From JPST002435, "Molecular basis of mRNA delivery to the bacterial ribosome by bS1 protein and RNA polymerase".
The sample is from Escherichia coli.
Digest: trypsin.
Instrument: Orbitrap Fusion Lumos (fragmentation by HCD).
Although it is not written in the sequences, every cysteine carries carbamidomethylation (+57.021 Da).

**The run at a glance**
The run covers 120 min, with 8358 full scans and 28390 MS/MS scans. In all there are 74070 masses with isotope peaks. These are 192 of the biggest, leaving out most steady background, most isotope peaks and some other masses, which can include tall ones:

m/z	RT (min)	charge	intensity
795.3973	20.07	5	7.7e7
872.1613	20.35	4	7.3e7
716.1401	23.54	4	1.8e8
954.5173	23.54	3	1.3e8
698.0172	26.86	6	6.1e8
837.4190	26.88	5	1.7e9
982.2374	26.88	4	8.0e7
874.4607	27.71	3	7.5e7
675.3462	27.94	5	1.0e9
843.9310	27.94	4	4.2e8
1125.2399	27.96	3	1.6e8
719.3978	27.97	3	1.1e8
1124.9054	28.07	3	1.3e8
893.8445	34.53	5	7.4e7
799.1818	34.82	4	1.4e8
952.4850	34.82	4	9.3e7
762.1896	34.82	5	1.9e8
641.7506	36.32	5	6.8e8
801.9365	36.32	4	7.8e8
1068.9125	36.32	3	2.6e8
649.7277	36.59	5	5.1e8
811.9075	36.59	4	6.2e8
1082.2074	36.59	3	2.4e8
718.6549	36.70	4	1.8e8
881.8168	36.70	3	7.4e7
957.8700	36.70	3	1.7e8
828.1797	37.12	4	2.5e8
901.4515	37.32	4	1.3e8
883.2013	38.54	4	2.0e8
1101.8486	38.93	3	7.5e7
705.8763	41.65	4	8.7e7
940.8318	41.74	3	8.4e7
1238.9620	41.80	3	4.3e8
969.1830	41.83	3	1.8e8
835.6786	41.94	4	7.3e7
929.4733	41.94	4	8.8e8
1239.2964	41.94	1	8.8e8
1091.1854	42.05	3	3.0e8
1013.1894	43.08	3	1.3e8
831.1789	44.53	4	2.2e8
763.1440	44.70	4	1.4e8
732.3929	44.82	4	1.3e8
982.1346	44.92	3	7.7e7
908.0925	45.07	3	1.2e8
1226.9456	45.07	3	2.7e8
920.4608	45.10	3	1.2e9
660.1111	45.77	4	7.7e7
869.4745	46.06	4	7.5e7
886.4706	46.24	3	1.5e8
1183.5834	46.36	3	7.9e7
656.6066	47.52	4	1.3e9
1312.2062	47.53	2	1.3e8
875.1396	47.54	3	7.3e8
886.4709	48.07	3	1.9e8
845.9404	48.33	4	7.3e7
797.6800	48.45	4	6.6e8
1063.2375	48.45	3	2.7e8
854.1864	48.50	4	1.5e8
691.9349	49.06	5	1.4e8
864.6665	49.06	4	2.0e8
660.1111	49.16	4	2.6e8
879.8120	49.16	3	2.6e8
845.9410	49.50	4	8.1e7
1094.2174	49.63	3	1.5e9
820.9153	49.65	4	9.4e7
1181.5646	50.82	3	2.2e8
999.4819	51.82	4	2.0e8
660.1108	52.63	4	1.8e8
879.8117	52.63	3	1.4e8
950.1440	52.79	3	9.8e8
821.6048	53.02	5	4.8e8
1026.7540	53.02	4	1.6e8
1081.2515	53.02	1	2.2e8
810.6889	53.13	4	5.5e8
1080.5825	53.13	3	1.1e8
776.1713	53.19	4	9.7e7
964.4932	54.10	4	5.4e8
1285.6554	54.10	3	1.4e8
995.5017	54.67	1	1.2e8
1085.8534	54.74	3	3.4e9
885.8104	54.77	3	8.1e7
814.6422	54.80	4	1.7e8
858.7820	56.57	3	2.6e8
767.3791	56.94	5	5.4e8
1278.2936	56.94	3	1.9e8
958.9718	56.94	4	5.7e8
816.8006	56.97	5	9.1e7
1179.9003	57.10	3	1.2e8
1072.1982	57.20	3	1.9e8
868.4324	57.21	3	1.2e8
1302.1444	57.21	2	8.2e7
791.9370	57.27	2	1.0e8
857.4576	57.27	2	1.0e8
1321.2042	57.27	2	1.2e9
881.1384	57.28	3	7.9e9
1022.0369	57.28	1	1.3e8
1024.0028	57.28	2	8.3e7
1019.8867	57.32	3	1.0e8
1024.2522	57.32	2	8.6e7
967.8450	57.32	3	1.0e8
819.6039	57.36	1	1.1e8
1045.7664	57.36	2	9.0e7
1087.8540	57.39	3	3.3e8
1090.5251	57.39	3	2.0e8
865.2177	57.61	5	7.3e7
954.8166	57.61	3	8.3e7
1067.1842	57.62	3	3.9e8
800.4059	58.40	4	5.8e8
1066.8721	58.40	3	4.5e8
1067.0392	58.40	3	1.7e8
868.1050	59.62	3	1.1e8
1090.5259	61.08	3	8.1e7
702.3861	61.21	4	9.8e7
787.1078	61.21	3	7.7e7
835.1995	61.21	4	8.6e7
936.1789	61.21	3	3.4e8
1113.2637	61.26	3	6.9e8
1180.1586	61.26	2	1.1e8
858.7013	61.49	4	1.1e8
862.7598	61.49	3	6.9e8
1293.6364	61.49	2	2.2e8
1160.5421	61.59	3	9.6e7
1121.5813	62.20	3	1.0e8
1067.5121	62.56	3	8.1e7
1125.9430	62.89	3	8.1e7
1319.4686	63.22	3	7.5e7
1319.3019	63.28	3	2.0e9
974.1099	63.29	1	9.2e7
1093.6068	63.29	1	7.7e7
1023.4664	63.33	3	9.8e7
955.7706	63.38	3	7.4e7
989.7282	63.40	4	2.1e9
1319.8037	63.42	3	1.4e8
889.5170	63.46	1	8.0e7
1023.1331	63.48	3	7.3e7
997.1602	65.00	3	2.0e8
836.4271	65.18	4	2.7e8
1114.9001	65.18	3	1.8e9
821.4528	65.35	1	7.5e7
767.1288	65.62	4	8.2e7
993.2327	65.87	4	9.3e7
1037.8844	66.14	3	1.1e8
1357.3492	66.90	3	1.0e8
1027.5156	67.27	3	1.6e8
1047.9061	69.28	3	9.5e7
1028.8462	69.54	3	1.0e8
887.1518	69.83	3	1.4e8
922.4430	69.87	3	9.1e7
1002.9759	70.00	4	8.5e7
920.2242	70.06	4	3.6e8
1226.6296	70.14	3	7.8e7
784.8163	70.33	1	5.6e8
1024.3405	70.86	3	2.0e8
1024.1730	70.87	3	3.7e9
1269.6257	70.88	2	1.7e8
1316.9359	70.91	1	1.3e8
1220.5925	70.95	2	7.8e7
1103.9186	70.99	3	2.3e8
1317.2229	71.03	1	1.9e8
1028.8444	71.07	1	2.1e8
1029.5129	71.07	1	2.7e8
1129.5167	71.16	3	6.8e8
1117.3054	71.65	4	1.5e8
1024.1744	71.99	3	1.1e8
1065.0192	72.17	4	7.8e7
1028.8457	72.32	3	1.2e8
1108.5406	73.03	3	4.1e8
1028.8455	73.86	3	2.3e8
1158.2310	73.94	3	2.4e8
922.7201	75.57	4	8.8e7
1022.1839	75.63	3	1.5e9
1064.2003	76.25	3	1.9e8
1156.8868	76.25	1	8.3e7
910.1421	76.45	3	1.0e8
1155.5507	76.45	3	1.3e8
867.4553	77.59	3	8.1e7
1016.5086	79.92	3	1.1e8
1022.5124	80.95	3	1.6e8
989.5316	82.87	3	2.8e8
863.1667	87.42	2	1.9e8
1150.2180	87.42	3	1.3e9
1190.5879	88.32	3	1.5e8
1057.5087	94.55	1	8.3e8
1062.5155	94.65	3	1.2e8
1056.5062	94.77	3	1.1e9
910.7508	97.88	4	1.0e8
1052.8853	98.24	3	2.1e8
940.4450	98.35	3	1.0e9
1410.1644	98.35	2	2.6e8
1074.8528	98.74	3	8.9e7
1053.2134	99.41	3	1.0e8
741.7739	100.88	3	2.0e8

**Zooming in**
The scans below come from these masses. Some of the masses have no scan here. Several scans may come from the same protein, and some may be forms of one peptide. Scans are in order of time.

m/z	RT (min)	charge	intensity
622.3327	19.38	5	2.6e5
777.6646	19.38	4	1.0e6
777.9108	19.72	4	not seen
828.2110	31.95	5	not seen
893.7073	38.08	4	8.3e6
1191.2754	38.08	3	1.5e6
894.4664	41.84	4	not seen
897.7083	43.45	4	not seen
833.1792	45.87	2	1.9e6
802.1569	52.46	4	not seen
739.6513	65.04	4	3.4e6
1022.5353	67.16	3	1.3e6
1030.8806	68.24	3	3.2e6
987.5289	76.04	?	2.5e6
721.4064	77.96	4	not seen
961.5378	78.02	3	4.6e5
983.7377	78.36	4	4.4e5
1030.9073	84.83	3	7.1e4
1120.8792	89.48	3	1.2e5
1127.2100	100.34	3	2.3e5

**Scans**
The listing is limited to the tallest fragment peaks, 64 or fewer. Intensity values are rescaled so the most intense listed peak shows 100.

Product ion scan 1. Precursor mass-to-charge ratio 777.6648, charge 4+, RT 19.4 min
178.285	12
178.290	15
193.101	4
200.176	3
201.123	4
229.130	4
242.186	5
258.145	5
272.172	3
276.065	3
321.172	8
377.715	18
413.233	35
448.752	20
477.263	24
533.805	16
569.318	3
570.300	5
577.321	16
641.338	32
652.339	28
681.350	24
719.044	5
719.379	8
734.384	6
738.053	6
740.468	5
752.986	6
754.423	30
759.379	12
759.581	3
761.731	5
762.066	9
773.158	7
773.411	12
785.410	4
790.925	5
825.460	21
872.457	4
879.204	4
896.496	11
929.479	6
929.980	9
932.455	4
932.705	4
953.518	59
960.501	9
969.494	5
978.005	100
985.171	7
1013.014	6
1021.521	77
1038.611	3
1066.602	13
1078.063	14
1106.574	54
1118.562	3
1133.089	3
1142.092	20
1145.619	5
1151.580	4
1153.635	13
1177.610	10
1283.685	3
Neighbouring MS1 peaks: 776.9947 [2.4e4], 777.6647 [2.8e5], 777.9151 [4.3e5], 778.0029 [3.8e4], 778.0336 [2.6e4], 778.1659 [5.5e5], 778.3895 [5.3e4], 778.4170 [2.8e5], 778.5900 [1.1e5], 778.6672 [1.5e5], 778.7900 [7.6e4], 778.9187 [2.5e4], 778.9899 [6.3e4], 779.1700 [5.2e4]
Interpreted peaks:
int. IS: 201.123
int. GIS: 258.145
b6^2: 321.172
b7^2: 377.715
b8^2: 413.233
b9^2: 448.752
b10^2: 477.263
b11^2: 533.805
b5: 570.300
b12^2: 577.321
b6: 641.338
y18^3: 652.339
y19^3: 681.350
y20^3: 719.044
y20^3 13C: 719.379
y14^2: 734.384
y21^3: 738.053
b7: 754.423
y22^3: 761.731
y22^3 13C: 762.066
precursor-H2O^4: 773.158
precursor-NH3^4: 773.411
y23^3: 785.410
y15^2: 790.925
b8: 825.460
y16^2: 872.457
b9: 896.496
y17^2: 929.479
y17^2 13C: 929.980
b10: 953.518
y9: 960.501
y18-NH3^2: 969.494
y18^2: 978.005
y19-NH3^2: 1013.014
y19^2: 1021.521
a11: 1038.611
b11: 1066.602
y20^2: 1078.063
y21^2: 1106.574
y22-H2O^2: 1133.089
y22^2: 1142.092
y11: 1145.619
b12: 1153.635
y23^2: 1177.610
Putative peptide: RLDNAALAAGISPNYINAHGKPQSISAETK
Reliability: strong, 90%

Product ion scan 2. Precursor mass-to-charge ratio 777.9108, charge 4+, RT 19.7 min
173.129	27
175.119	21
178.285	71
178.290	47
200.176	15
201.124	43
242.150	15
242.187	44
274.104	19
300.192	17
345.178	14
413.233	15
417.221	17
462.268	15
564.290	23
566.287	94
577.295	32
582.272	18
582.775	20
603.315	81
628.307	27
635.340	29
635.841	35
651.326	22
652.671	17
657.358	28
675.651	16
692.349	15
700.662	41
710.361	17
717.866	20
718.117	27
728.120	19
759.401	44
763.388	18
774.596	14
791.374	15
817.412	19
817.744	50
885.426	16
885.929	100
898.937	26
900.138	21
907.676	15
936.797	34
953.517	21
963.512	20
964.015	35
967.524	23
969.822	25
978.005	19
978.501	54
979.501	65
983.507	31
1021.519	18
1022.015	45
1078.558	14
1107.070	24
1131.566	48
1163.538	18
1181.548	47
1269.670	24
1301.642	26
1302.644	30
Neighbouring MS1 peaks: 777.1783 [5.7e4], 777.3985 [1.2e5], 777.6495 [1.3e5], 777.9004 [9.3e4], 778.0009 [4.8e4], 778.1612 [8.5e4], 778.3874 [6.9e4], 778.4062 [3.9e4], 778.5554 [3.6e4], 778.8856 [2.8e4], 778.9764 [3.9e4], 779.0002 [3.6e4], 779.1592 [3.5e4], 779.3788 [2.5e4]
Interpreted peaks: no assignments
Putative peptide: unknown

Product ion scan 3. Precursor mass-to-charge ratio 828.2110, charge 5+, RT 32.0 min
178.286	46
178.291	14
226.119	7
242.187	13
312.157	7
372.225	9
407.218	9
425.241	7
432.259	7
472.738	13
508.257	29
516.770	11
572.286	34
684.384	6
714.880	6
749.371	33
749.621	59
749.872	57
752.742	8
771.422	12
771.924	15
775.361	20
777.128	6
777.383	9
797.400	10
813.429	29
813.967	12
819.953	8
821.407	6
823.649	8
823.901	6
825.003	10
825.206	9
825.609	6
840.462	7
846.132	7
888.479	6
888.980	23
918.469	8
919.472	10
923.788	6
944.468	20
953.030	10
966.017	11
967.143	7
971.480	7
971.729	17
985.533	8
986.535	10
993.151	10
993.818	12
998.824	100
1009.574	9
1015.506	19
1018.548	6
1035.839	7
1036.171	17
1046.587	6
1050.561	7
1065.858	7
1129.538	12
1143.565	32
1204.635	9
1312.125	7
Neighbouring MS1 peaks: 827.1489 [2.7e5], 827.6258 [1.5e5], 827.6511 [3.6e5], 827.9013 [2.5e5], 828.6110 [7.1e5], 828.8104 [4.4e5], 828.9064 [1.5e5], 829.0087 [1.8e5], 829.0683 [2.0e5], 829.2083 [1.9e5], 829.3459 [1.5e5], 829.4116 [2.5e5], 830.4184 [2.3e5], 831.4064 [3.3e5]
Interpreted peaks:
int. PAG: 226.119
y4: 372.225
b7^2: 407.218
y8^2: 432.259
b8^2: 472.738
b9^2: 508.257
b10^2: 572.286
b6: 684.384
b7: 813.429
y23^3: 923.788
b8: 944.468
y25^3: 998.824
b9: 1015.506
b10: 1143.565
y11: 1204.635
Putative peptide: RPGYPLEMAQPQYQQWLEDHLTHNPEDLHLQPAGK
Reliability: strong, 90%

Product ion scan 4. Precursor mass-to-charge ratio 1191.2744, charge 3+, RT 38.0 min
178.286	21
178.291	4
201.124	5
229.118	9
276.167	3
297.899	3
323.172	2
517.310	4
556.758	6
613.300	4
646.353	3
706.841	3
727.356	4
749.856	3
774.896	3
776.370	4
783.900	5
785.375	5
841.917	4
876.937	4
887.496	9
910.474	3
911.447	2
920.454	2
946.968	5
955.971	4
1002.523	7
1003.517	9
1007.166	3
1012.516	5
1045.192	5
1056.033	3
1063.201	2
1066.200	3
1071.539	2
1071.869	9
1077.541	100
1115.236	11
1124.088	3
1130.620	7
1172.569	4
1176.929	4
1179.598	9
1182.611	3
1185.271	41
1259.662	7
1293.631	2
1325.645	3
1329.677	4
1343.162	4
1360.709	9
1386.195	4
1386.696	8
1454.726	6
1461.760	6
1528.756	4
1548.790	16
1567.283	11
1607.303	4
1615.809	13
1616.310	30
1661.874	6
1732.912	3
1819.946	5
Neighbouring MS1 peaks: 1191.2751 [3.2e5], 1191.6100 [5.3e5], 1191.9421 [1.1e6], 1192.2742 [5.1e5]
Interpreted peaks:
a2: 201.124
b2: 229.118
y2: 276.167
int. PPQ: 323.172
y4: 517.310
y5: 646.353
b12^2: 727.356
y13^2: 774.896
b13^2: 783.900
b14^2: 876.937
y7: 887.496
y16^2: 910.474
b15-H2O^2: 911.447
b15^2: 920.454
b16-H2O^2: 946.968
b16^2: 955.971
y8: 1002.523
y17^2: 1003.517
b17^2: 1012.516
b18^2: 1056.033
y27^3: 1077.541
y28^3: 1115.236
y19^2: 1124.088
y9: 1130.620
precursor-H2O^3: 1185.271
y10: 1259.662
b11: 1325.645
b23^2: 1343.162
y11: 1360.709
y23^2: 1386.195
y23^2 13C: 1386.696
y24^2: 1454.726
y12: 1461.760
y13: 1548.790
y26^2: 1567.283
y27-NH3^2: 1607.303
y27^2: 1615.809
y27^2 13C: 1616.310
y14: 1661.874
y15: 1732.912
y16: 1819.946
Putative peptide: EVLPPQHNCLHQLWSALSTTEKDQLEQITR
Reliability: very strong, 99%

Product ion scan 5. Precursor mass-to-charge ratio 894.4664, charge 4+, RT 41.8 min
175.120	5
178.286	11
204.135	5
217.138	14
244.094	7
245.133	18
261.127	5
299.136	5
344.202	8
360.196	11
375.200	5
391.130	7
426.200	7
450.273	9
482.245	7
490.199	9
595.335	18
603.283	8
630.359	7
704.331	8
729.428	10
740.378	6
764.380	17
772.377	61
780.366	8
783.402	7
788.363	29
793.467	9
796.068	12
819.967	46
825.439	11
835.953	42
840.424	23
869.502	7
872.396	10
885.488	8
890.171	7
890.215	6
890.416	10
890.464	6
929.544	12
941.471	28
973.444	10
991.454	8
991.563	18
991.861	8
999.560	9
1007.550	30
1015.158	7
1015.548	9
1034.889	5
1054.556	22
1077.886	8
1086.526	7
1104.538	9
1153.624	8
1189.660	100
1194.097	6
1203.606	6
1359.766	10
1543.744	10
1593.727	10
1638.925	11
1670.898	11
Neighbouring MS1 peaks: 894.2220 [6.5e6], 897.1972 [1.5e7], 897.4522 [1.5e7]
Interpreted peaks: no assignments
Putative peptide: no reliable match

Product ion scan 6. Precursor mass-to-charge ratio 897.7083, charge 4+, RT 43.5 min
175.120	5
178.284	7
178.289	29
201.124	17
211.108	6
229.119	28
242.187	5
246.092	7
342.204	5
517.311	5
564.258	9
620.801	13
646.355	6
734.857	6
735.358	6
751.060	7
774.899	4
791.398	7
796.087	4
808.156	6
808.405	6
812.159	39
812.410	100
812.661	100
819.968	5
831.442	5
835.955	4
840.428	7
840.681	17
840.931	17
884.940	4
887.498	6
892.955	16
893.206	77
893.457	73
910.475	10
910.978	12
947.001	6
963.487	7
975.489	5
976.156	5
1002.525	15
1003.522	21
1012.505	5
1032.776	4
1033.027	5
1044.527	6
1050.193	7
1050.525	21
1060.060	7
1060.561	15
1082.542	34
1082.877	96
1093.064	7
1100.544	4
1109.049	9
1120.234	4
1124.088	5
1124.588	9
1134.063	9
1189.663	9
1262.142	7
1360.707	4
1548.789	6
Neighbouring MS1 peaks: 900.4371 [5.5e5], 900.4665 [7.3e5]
Interpreted peaks:
y1: 175.120
a2: 201.124
b2-H2O: 211.108
b2: 229.119
b3: 342.204
y4: 517.311
y5: 646.355
b12^2: 735.358
y13^2: 774.899
y27^4: 812.410
y27^4 13C: 812.661
y14^2: 831.442
y28^4: 840.681
y28^4 13C: 840.931
b14^2: 884.940
y7: 887.498
precursor-H2O^4: 893.206
precursor-NH3^4: 893.457
y16^2: 910.475
y16^2 13C: 910.978
y24^3: 975.489
y8: 1002.525
y17^2: 1003.522
y26^3: 1050.525
y18^2: 1060.060
y18^2 13C: 1060.561
y27^3: 1082.877
y19^2: 1124.088
y19^2 13C: 1124.588
y11: 1360.707
y13: 1548.789
Putative peptide: EVLPPQH[+15.9949]NCLHQLWSALSTTEKDQLEQITR
Reliability: very weak, 20%
Not ruled out: EVLP[+15.9949]PQHNCLHQLWSALSTTEKDQLEQITR (very weak, 20%); EVLPP[+15.9949]QHNCLHQLWSALSTTEKDQLEQITR (very weak, 20%); EVLPPQHNCLH[+15.9949]QLWSALSTTEKDQLEQITR (very weak, 20%)
Too few site-determining ions to place the modification firmly.

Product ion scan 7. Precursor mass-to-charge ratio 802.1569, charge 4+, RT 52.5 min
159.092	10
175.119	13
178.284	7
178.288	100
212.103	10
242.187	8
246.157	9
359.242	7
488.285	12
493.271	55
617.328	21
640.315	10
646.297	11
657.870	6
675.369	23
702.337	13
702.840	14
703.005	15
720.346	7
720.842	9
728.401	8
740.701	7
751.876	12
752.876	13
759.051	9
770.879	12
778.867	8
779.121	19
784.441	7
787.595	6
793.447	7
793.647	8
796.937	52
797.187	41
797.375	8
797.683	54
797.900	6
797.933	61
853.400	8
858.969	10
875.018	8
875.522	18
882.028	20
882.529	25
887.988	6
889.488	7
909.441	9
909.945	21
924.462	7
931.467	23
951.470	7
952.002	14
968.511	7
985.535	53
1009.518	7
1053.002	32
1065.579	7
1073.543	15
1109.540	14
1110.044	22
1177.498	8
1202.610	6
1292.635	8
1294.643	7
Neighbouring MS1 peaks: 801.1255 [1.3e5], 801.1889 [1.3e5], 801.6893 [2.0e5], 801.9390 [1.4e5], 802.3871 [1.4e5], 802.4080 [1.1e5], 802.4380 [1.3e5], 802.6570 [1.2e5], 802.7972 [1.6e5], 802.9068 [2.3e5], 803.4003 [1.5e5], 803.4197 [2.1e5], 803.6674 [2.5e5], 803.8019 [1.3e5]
Interpreted peaks:
imm(W): 159.092
y1: 175.119
b2: 242.187
y2: 246.157
y3: 359.242
y4: 488.285
y5: 617.328
b11^2: 657.870
b14-H2O^2: 784.441
b14^2: 793.447
b15^2: 858.969
y7: 931.467
b17^2: 952.002
b19^2: 1073.543
b22^2: 1294.643
Putative peptide: LKEDYPDKVLIASIMGENEQQWEELAR at M+1
Reliability: strong, 90%

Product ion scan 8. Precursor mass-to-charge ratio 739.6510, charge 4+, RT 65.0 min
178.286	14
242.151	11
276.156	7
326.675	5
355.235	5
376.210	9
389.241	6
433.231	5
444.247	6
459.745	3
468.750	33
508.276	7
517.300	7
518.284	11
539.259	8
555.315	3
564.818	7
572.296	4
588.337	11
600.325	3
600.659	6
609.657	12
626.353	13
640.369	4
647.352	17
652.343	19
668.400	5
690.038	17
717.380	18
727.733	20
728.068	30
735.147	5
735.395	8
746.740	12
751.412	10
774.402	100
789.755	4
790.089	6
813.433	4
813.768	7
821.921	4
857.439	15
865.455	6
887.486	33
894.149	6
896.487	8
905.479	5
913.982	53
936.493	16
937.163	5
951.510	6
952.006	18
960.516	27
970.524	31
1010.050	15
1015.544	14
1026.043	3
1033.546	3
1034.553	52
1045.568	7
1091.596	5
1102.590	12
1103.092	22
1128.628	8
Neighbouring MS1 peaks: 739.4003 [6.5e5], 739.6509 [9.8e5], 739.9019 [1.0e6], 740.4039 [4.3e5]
Interpreted peaks: no assignments
Putative peptide: not identified

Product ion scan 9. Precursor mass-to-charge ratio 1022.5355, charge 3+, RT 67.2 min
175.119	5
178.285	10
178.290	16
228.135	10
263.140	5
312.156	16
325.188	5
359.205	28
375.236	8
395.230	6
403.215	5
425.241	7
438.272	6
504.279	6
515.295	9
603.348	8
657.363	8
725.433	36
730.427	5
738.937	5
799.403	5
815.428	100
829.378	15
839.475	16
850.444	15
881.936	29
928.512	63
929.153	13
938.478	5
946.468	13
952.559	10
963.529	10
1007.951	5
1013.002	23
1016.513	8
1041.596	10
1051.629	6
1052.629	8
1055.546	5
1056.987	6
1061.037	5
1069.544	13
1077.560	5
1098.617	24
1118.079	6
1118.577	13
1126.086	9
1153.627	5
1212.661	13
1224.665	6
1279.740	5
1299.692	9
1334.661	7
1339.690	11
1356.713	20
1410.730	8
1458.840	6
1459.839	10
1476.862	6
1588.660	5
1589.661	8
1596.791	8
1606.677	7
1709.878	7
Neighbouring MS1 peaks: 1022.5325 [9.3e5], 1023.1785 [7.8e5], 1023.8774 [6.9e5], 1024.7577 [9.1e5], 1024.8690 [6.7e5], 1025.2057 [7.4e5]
Interpreted peaks:
y1: 175.119
b2: 263.140
int. PDV: 312.156
y3: 375.236
int. PPLS: 395.230
int. LPDV: 425.241
y4: 504.279
y5: 603.348
b6: 657.363
y7: 815.428
y8: 928.512
y9: 1041.596
y10: 1098.617
b11: 1153.627
y11: 1212.661
b12: 1224.665
y12: 1299.692
b13: 1339.690
y13: 1356.713
b14: 1410.730
b16: 1596.791
b17: 1709.878
Putative peptide: YVPPLSPIQSAADAGELGSNGILPDVESLR
Reliability: very strong, 99%

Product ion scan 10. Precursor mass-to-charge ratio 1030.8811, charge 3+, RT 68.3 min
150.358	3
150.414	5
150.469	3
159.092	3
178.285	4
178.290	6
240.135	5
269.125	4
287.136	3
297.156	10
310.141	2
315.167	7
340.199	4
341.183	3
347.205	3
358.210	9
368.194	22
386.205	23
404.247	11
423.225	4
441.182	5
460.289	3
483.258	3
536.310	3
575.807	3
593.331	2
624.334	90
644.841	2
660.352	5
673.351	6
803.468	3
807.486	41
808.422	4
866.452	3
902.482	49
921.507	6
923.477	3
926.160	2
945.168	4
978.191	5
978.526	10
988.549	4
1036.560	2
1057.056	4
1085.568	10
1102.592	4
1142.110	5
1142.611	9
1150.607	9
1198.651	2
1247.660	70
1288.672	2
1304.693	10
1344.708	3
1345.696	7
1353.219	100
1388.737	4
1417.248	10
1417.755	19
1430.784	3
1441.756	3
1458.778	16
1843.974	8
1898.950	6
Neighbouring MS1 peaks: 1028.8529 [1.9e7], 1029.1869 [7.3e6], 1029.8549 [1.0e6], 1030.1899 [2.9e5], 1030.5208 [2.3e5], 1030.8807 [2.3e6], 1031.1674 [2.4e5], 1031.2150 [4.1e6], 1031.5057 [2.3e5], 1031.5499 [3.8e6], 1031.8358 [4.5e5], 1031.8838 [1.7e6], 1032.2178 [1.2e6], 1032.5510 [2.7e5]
Interpreted peaks:
imm(W): 159.092
b3-H2O: 240.135
b4-H2O: 297.156
int. PPD: 310.141
b4: 315.167
y3: 347.205
a5: 358.210
b5-H2O: 368.194
b5: 386.205
y7^2: 404.247
int. PPDI: 423.225
int. PPMD: 441.182
y4: 460.289
b6: 483.258
int. PPDIL: 536.310
y10^2: 575.807
int. PPDILG: 593.331
y11^2: 624.334
y7: 807.486
b9: 808.422
b10: 921.507
y16^2: 923.477
y27^3: 945.168
y28^3: 978.191
b11: 978.526
y19^2: 1057.056
y20^2: 1085.568
y21^2: 1142.110
y21^2 13C: 1142.611
y10: 1150.607
y22^2: 1198.651
y11: 1247.660
y24^2: 1304.693
y25-NH3^2: 1344.708
y25^2: 1353.219
y26^2: 1388.737
y27^2: 1417.248
y13: 1417.755
b19: 1843.974
Putative peptide: ASVGAPPDILGPLGQNWGLPPMDPHIITAR
Reliability: very strong, 99%

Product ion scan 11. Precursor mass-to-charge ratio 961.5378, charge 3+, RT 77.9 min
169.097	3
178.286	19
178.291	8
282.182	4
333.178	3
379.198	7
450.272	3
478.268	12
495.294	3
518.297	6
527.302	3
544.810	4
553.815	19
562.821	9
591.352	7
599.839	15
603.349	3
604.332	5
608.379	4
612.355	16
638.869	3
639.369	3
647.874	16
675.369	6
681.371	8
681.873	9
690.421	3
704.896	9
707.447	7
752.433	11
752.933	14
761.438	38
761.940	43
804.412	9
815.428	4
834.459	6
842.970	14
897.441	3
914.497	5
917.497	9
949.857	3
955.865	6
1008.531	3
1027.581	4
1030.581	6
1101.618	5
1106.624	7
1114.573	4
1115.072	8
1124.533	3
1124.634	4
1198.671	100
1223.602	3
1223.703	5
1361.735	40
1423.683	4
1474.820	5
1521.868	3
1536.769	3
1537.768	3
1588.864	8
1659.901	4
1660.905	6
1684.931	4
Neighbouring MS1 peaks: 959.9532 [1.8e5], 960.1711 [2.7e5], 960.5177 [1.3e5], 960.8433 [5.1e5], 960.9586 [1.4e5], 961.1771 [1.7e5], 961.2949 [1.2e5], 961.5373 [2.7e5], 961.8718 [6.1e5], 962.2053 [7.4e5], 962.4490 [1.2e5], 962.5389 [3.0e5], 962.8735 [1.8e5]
Interpreted peaks:
int. PA: 169.097
int. PAL: 282.182
y3: 333.178
b4-NH3: 379.198
b5-NH3: 478.268
b5: 495.294
b6-NH3: 591.352
y12^2: 599.839
y6: 604.332
b6: 608.379
y7: 675.369
y13^2: 681.371
y13^2 13C: 681.873
b7-NH3: 690.421
b7: 707.447
y8: 804.412
y9: 917.497
precursor-NH3^3: 955.865
y10: 1030.581
y11: 1101.618
b12-H2O: 1106.624
b12: 1124.634
y12: 1198.671
b13: 1223.703
y13: 1361.735
y14: 1474.820
b16: 1521.868
y15: 1588.864
y16: 1659.901
y16 13C: 1660.905
b17: 1684.931
Putative peptide: QPVAVIVTSGTAVANLYPALIEAGLTGEK
Reliability: very strong, 99%

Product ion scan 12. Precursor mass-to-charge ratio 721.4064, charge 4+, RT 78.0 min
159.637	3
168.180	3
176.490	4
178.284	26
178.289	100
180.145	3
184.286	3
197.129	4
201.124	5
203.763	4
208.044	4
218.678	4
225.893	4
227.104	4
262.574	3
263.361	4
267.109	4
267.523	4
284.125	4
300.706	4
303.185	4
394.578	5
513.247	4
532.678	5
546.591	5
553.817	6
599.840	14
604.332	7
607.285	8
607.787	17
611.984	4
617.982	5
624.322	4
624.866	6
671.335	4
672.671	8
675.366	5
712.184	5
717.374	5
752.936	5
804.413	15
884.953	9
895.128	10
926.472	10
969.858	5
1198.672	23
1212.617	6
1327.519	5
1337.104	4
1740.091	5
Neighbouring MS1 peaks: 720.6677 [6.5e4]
The same neutral mass as scan 11, at another charge and at about the same time. The peaks in common include that scan's y6, y7, y8, y12 and y12^2.
Interpreted peaks:
y12^2: 599.840
y6: 604.332
y7: 675.366
y8: 804.413
y12: 1198.672
Putative peptide: QPVAVIVTSGTAVANLYPALIEAGLTGEK
Reliability: weak, 60%

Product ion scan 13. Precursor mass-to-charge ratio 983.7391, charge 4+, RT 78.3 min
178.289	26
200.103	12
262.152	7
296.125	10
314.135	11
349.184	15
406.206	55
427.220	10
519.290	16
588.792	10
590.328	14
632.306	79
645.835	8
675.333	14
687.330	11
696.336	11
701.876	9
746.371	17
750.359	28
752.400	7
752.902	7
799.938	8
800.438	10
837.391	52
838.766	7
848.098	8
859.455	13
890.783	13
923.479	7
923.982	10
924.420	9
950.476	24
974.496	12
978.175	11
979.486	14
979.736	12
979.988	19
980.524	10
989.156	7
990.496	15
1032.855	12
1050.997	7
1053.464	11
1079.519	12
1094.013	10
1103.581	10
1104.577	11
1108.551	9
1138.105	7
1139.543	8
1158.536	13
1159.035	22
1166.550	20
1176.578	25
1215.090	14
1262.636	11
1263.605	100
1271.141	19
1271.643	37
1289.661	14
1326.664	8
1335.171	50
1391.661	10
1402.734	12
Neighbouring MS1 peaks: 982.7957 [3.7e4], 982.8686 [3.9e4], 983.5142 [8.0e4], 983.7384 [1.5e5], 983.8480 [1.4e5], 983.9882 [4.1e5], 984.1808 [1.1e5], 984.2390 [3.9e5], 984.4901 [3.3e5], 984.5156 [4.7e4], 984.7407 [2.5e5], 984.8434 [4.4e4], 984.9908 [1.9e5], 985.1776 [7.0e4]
Interpreted peaks:
b2: 200.103
y2: 262.152
int. PSE-H2O: 296.125
int. PSE: 314.135
y3: 349.184
y4: 406.206
int. PSEL: 427.220
y5: 519.290
y6: 590.328
y12^2: 632.306
y13-H2O^2: 687.330
y13^2: 696.336
y7: 750.359
y8: 837.391
y9: 950.476
b9: 974.496
precursor-NH3^4: 979.486
precursor-NH3^4 13C: 979.736
precursor-NH3^4 13C2: 979.988
y10: 1079.519
y20^2: 1094.013
y21^2: 1158.536
y21^2 13C: 1159.035
y11: 1166.550
b11: 1176.578
b23-NH3^2: 1262.636
y12: 1263.605
b23^2: 1271.141
b12-H2O: 1271.643
b12: 1289.661
b24-NH3^2: 1326.664
b24^2: 1335.171
y13: 1391.661
b13: 1402.734
Putative peptide: AQGINETLFMALITLESQENHSIQPSELSCALGSSR
Reliability: very strong, 99%
Probably co-isolated: LEKLDIATGETVEFAEVLMIANGEEVK/3 at m/z 983.51, with y6 675.333, y7 746.371, y8 859.455, y9 990.496, y10 1103.581

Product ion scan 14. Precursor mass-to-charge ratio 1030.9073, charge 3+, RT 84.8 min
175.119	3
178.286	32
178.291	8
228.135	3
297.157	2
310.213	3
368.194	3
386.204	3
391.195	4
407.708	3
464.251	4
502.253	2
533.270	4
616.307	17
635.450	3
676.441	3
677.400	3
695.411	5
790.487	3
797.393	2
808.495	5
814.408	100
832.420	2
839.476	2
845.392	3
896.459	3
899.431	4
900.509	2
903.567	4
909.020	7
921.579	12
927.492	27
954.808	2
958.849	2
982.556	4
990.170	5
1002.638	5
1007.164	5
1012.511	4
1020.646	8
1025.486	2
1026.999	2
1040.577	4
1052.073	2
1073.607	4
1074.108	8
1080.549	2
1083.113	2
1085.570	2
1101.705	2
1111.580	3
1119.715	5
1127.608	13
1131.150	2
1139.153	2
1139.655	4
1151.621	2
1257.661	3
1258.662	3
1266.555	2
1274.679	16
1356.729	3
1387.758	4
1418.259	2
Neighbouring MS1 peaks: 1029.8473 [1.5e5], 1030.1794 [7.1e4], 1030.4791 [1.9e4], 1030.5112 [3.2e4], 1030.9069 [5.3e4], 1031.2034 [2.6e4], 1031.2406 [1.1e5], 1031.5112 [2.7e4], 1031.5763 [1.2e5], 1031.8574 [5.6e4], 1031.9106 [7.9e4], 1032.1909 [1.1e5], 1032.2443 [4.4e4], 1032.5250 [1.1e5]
Interpreted peaks:
y1: 175.119
b2: 228.135
b3-H2O: 297.157
int. PLV: 310.213
b4-H2O: 368.194
b4: 386.204
y3: 391.195
y7^2: 407.708
y8^2: 464.251
y5: 616.307
int. PLVLIV: 635.450
b7-H2O: 677.400
b7: 695.411
b8-H2O: 790.487
b8: 808.495
y7: 814.408
b9-H2O: 903.567
b9: 921.579
y8: 927.492
b10-H2O: 1002.638
b10: 1020.646
y9: 1040.577
y20^2: 1085.570
b11-H2O: 1101.705
b11: 1119.715
y10: 1127.608
y11-NH3: 1257.661
y11-NH3 13C: 1258.662
y11: 1274.679
y12: 1387.758
Putative peptide: QVSAPLVLIVVNNNGGQIFSLLPTPQSER
Reliability: very strong, 99%

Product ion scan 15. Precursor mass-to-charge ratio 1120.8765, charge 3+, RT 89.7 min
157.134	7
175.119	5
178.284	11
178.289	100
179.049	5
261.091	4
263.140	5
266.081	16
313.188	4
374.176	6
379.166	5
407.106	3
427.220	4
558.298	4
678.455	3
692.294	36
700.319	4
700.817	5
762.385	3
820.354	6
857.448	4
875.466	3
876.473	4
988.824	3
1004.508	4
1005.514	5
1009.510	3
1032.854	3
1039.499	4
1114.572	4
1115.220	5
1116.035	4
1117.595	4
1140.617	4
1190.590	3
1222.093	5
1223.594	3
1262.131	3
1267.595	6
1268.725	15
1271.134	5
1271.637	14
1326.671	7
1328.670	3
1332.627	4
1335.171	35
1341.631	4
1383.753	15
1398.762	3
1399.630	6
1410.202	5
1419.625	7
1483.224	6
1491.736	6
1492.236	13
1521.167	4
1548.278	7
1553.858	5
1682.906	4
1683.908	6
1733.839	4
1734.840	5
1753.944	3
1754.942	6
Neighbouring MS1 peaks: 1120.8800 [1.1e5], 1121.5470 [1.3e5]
Compared with scan 13, the neutral mass is about 571.32 Da lighter. Recurring here: that scan's b23^2 and b24^2. Shifted by that mass: scan 13's y9 to 379.166 (y3 here), y12 to 692.294 (y6 here), y13 to 820.354 (y7 here).
Interpreted peaks:
y1: 179.049
y2: 266.081
y3: 379.166
int. PSEL: 427.220
y6: 692.294
y12^2: 700.817
y7: 820.354
b23-H2O^2: 1262.131
y22^2: 1267.595
b23^2: 1271.134
b23^2 13C: 1271.637
b24^2: 1335.171
b27-NH3^2: 1483.224
b27^2: 1491.736
b27^2 13C: 1492.236
b28^2: 1548.278
Putative peptide: AQGINETLFMALITLESQENHSIQPSELSC
Reliability: weak, 60%

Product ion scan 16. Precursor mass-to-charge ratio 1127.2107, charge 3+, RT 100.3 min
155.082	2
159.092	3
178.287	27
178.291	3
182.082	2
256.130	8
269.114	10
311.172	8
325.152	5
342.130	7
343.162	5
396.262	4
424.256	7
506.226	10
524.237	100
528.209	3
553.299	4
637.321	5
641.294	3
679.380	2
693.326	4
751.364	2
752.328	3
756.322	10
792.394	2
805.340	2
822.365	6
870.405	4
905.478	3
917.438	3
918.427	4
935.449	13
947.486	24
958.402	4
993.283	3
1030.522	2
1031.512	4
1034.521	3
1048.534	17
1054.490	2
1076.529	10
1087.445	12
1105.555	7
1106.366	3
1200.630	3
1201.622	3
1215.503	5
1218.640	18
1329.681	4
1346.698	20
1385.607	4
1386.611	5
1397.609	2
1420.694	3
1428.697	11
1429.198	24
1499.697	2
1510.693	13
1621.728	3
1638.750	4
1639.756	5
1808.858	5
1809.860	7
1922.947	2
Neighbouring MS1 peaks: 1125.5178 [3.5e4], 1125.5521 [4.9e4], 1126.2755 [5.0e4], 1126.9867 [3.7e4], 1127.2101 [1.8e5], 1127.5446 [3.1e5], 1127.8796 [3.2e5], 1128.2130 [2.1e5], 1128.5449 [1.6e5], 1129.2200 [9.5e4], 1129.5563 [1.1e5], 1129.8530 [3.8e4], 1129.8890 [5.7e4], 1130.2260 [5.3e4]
Interpreted peaks:
int. PG: 155.082
imm(W): 159.092
y1: 182.082
int. PGT: 256.130
y2: 269.114
int. PVN: 311.172
int. PED: 342.130
int. PGTS: 343.162
int. PVNI: 424.256
y5-H2O: 506.226
y5: 524.237
int. PEDW: 528.209
y6: 637.321
int. PEDWL: 641.294
y7: 751.364
int. PEDWLD: 756.322
b8-NH3: 805.340
b8: 822.365
b9-H2O: 917.438
b9-NH3: 918.427
b9: 935.449
y9: 947.486
b10-H2O: 1030.522
b10-NH3: 1031.512
b10: 1048.534
y10: 1076.529
b11: 1105.555
b12-H2O: 1200.630
b12-NH3: 1201.622
b12: 1218.640
b13-NH3: 1329.681
b13: 1346.698
Putative peptide: YIADSNSALLGLQPEDWLDMAEPVNIPGTSY
Reliability: strong, 90%

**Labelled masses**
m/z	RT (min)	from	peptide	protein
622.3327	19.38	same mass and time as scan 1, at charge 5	RLDNAALAAGISPNYINAHGKPQSISAETK	malQ
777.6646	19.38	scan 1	RLDNAALAAGISPNYINAHGKPQSISAETK	malQ
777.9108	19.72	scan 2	no label	-
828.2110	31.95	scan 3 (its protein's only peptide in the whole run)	RPGYPLEMAQPQYQQWLEDHLTHNPEDLHLQPAGK	nadD (rests on one peptide)
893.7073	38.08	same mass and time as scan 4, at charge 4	EVLPPQHNCLHQLWSALSTTEKDQLEQITR	mprA
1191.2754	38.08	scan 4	EVLPPQHNCLHQLWSALSTTEKDQLEQITR	mprA
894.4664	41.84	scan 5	no label	-
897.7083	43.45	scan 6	EVLPPQH[+15.9949]NCLHQLWSALSTTEKDQLEQITR (only a guess)	mprA, if the peptide is right
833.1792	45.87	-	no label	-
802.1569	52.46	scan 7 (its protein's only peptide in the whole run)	LKEDYPDKVLIASIMGENEQQWEELAR at M+1	preA (rests on one peptide)
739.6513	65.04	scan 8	no label	-
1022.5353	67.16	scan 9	YVPPLSPIQSAADAGELGSNGILPDVESLR	narH
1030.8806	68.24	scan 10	ASVGAPPDILGPLGQNWGLPPMDPHIITAR	malQ
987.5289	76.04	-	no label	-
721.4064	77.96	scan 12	QPVAVIVTSGTAVANLYPALIEAGLTGEK (uncertain)	menD, if the peptide is right
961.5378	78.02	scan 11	QPVAVIVTSGTAVANLYPALIEAGLTGEK	menD
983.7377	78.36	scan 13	AQGINETLFMALITLESQENHSIQPSELSCALGSSR	mprA
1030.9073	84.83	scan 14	QVSAPLVLIVVNNNGGQIFSLLPTPQSER	menD
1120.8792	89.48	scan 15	AQGINETLFMALITLESQENHSIQPSELSC (uncertain)	mprA, if the peptide is right
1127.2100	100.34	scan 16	YIADSNSALLGLQPEDWLDMAEPVNIPGTSY	malQ

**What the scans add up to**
- Scans 1, 10 and 16: 3 peptides of 4-alpha-glucanotransferase (malQ, P15977). These scans cover residues 5-34, 397-426 and 624-654 of its 694 residues.
- Scans 4 and 13: 2 peptides of Transcriptional repressor MprA (mprA, P0ACS1). These scans cover residues 50-85 and 127-156 of its 176 residues. Scans 6 and 15 may belong here too.
- Scans 11 and 14: 2 peptides of 2-succinyl-5-enolpyruvyl-6-hydroxy-3-cyclohexene-1-carboxylate synthase (menD, P17109). These scans cover residues 71-99 and 457-485 of its 556 residues. Scan 12 may belong here too.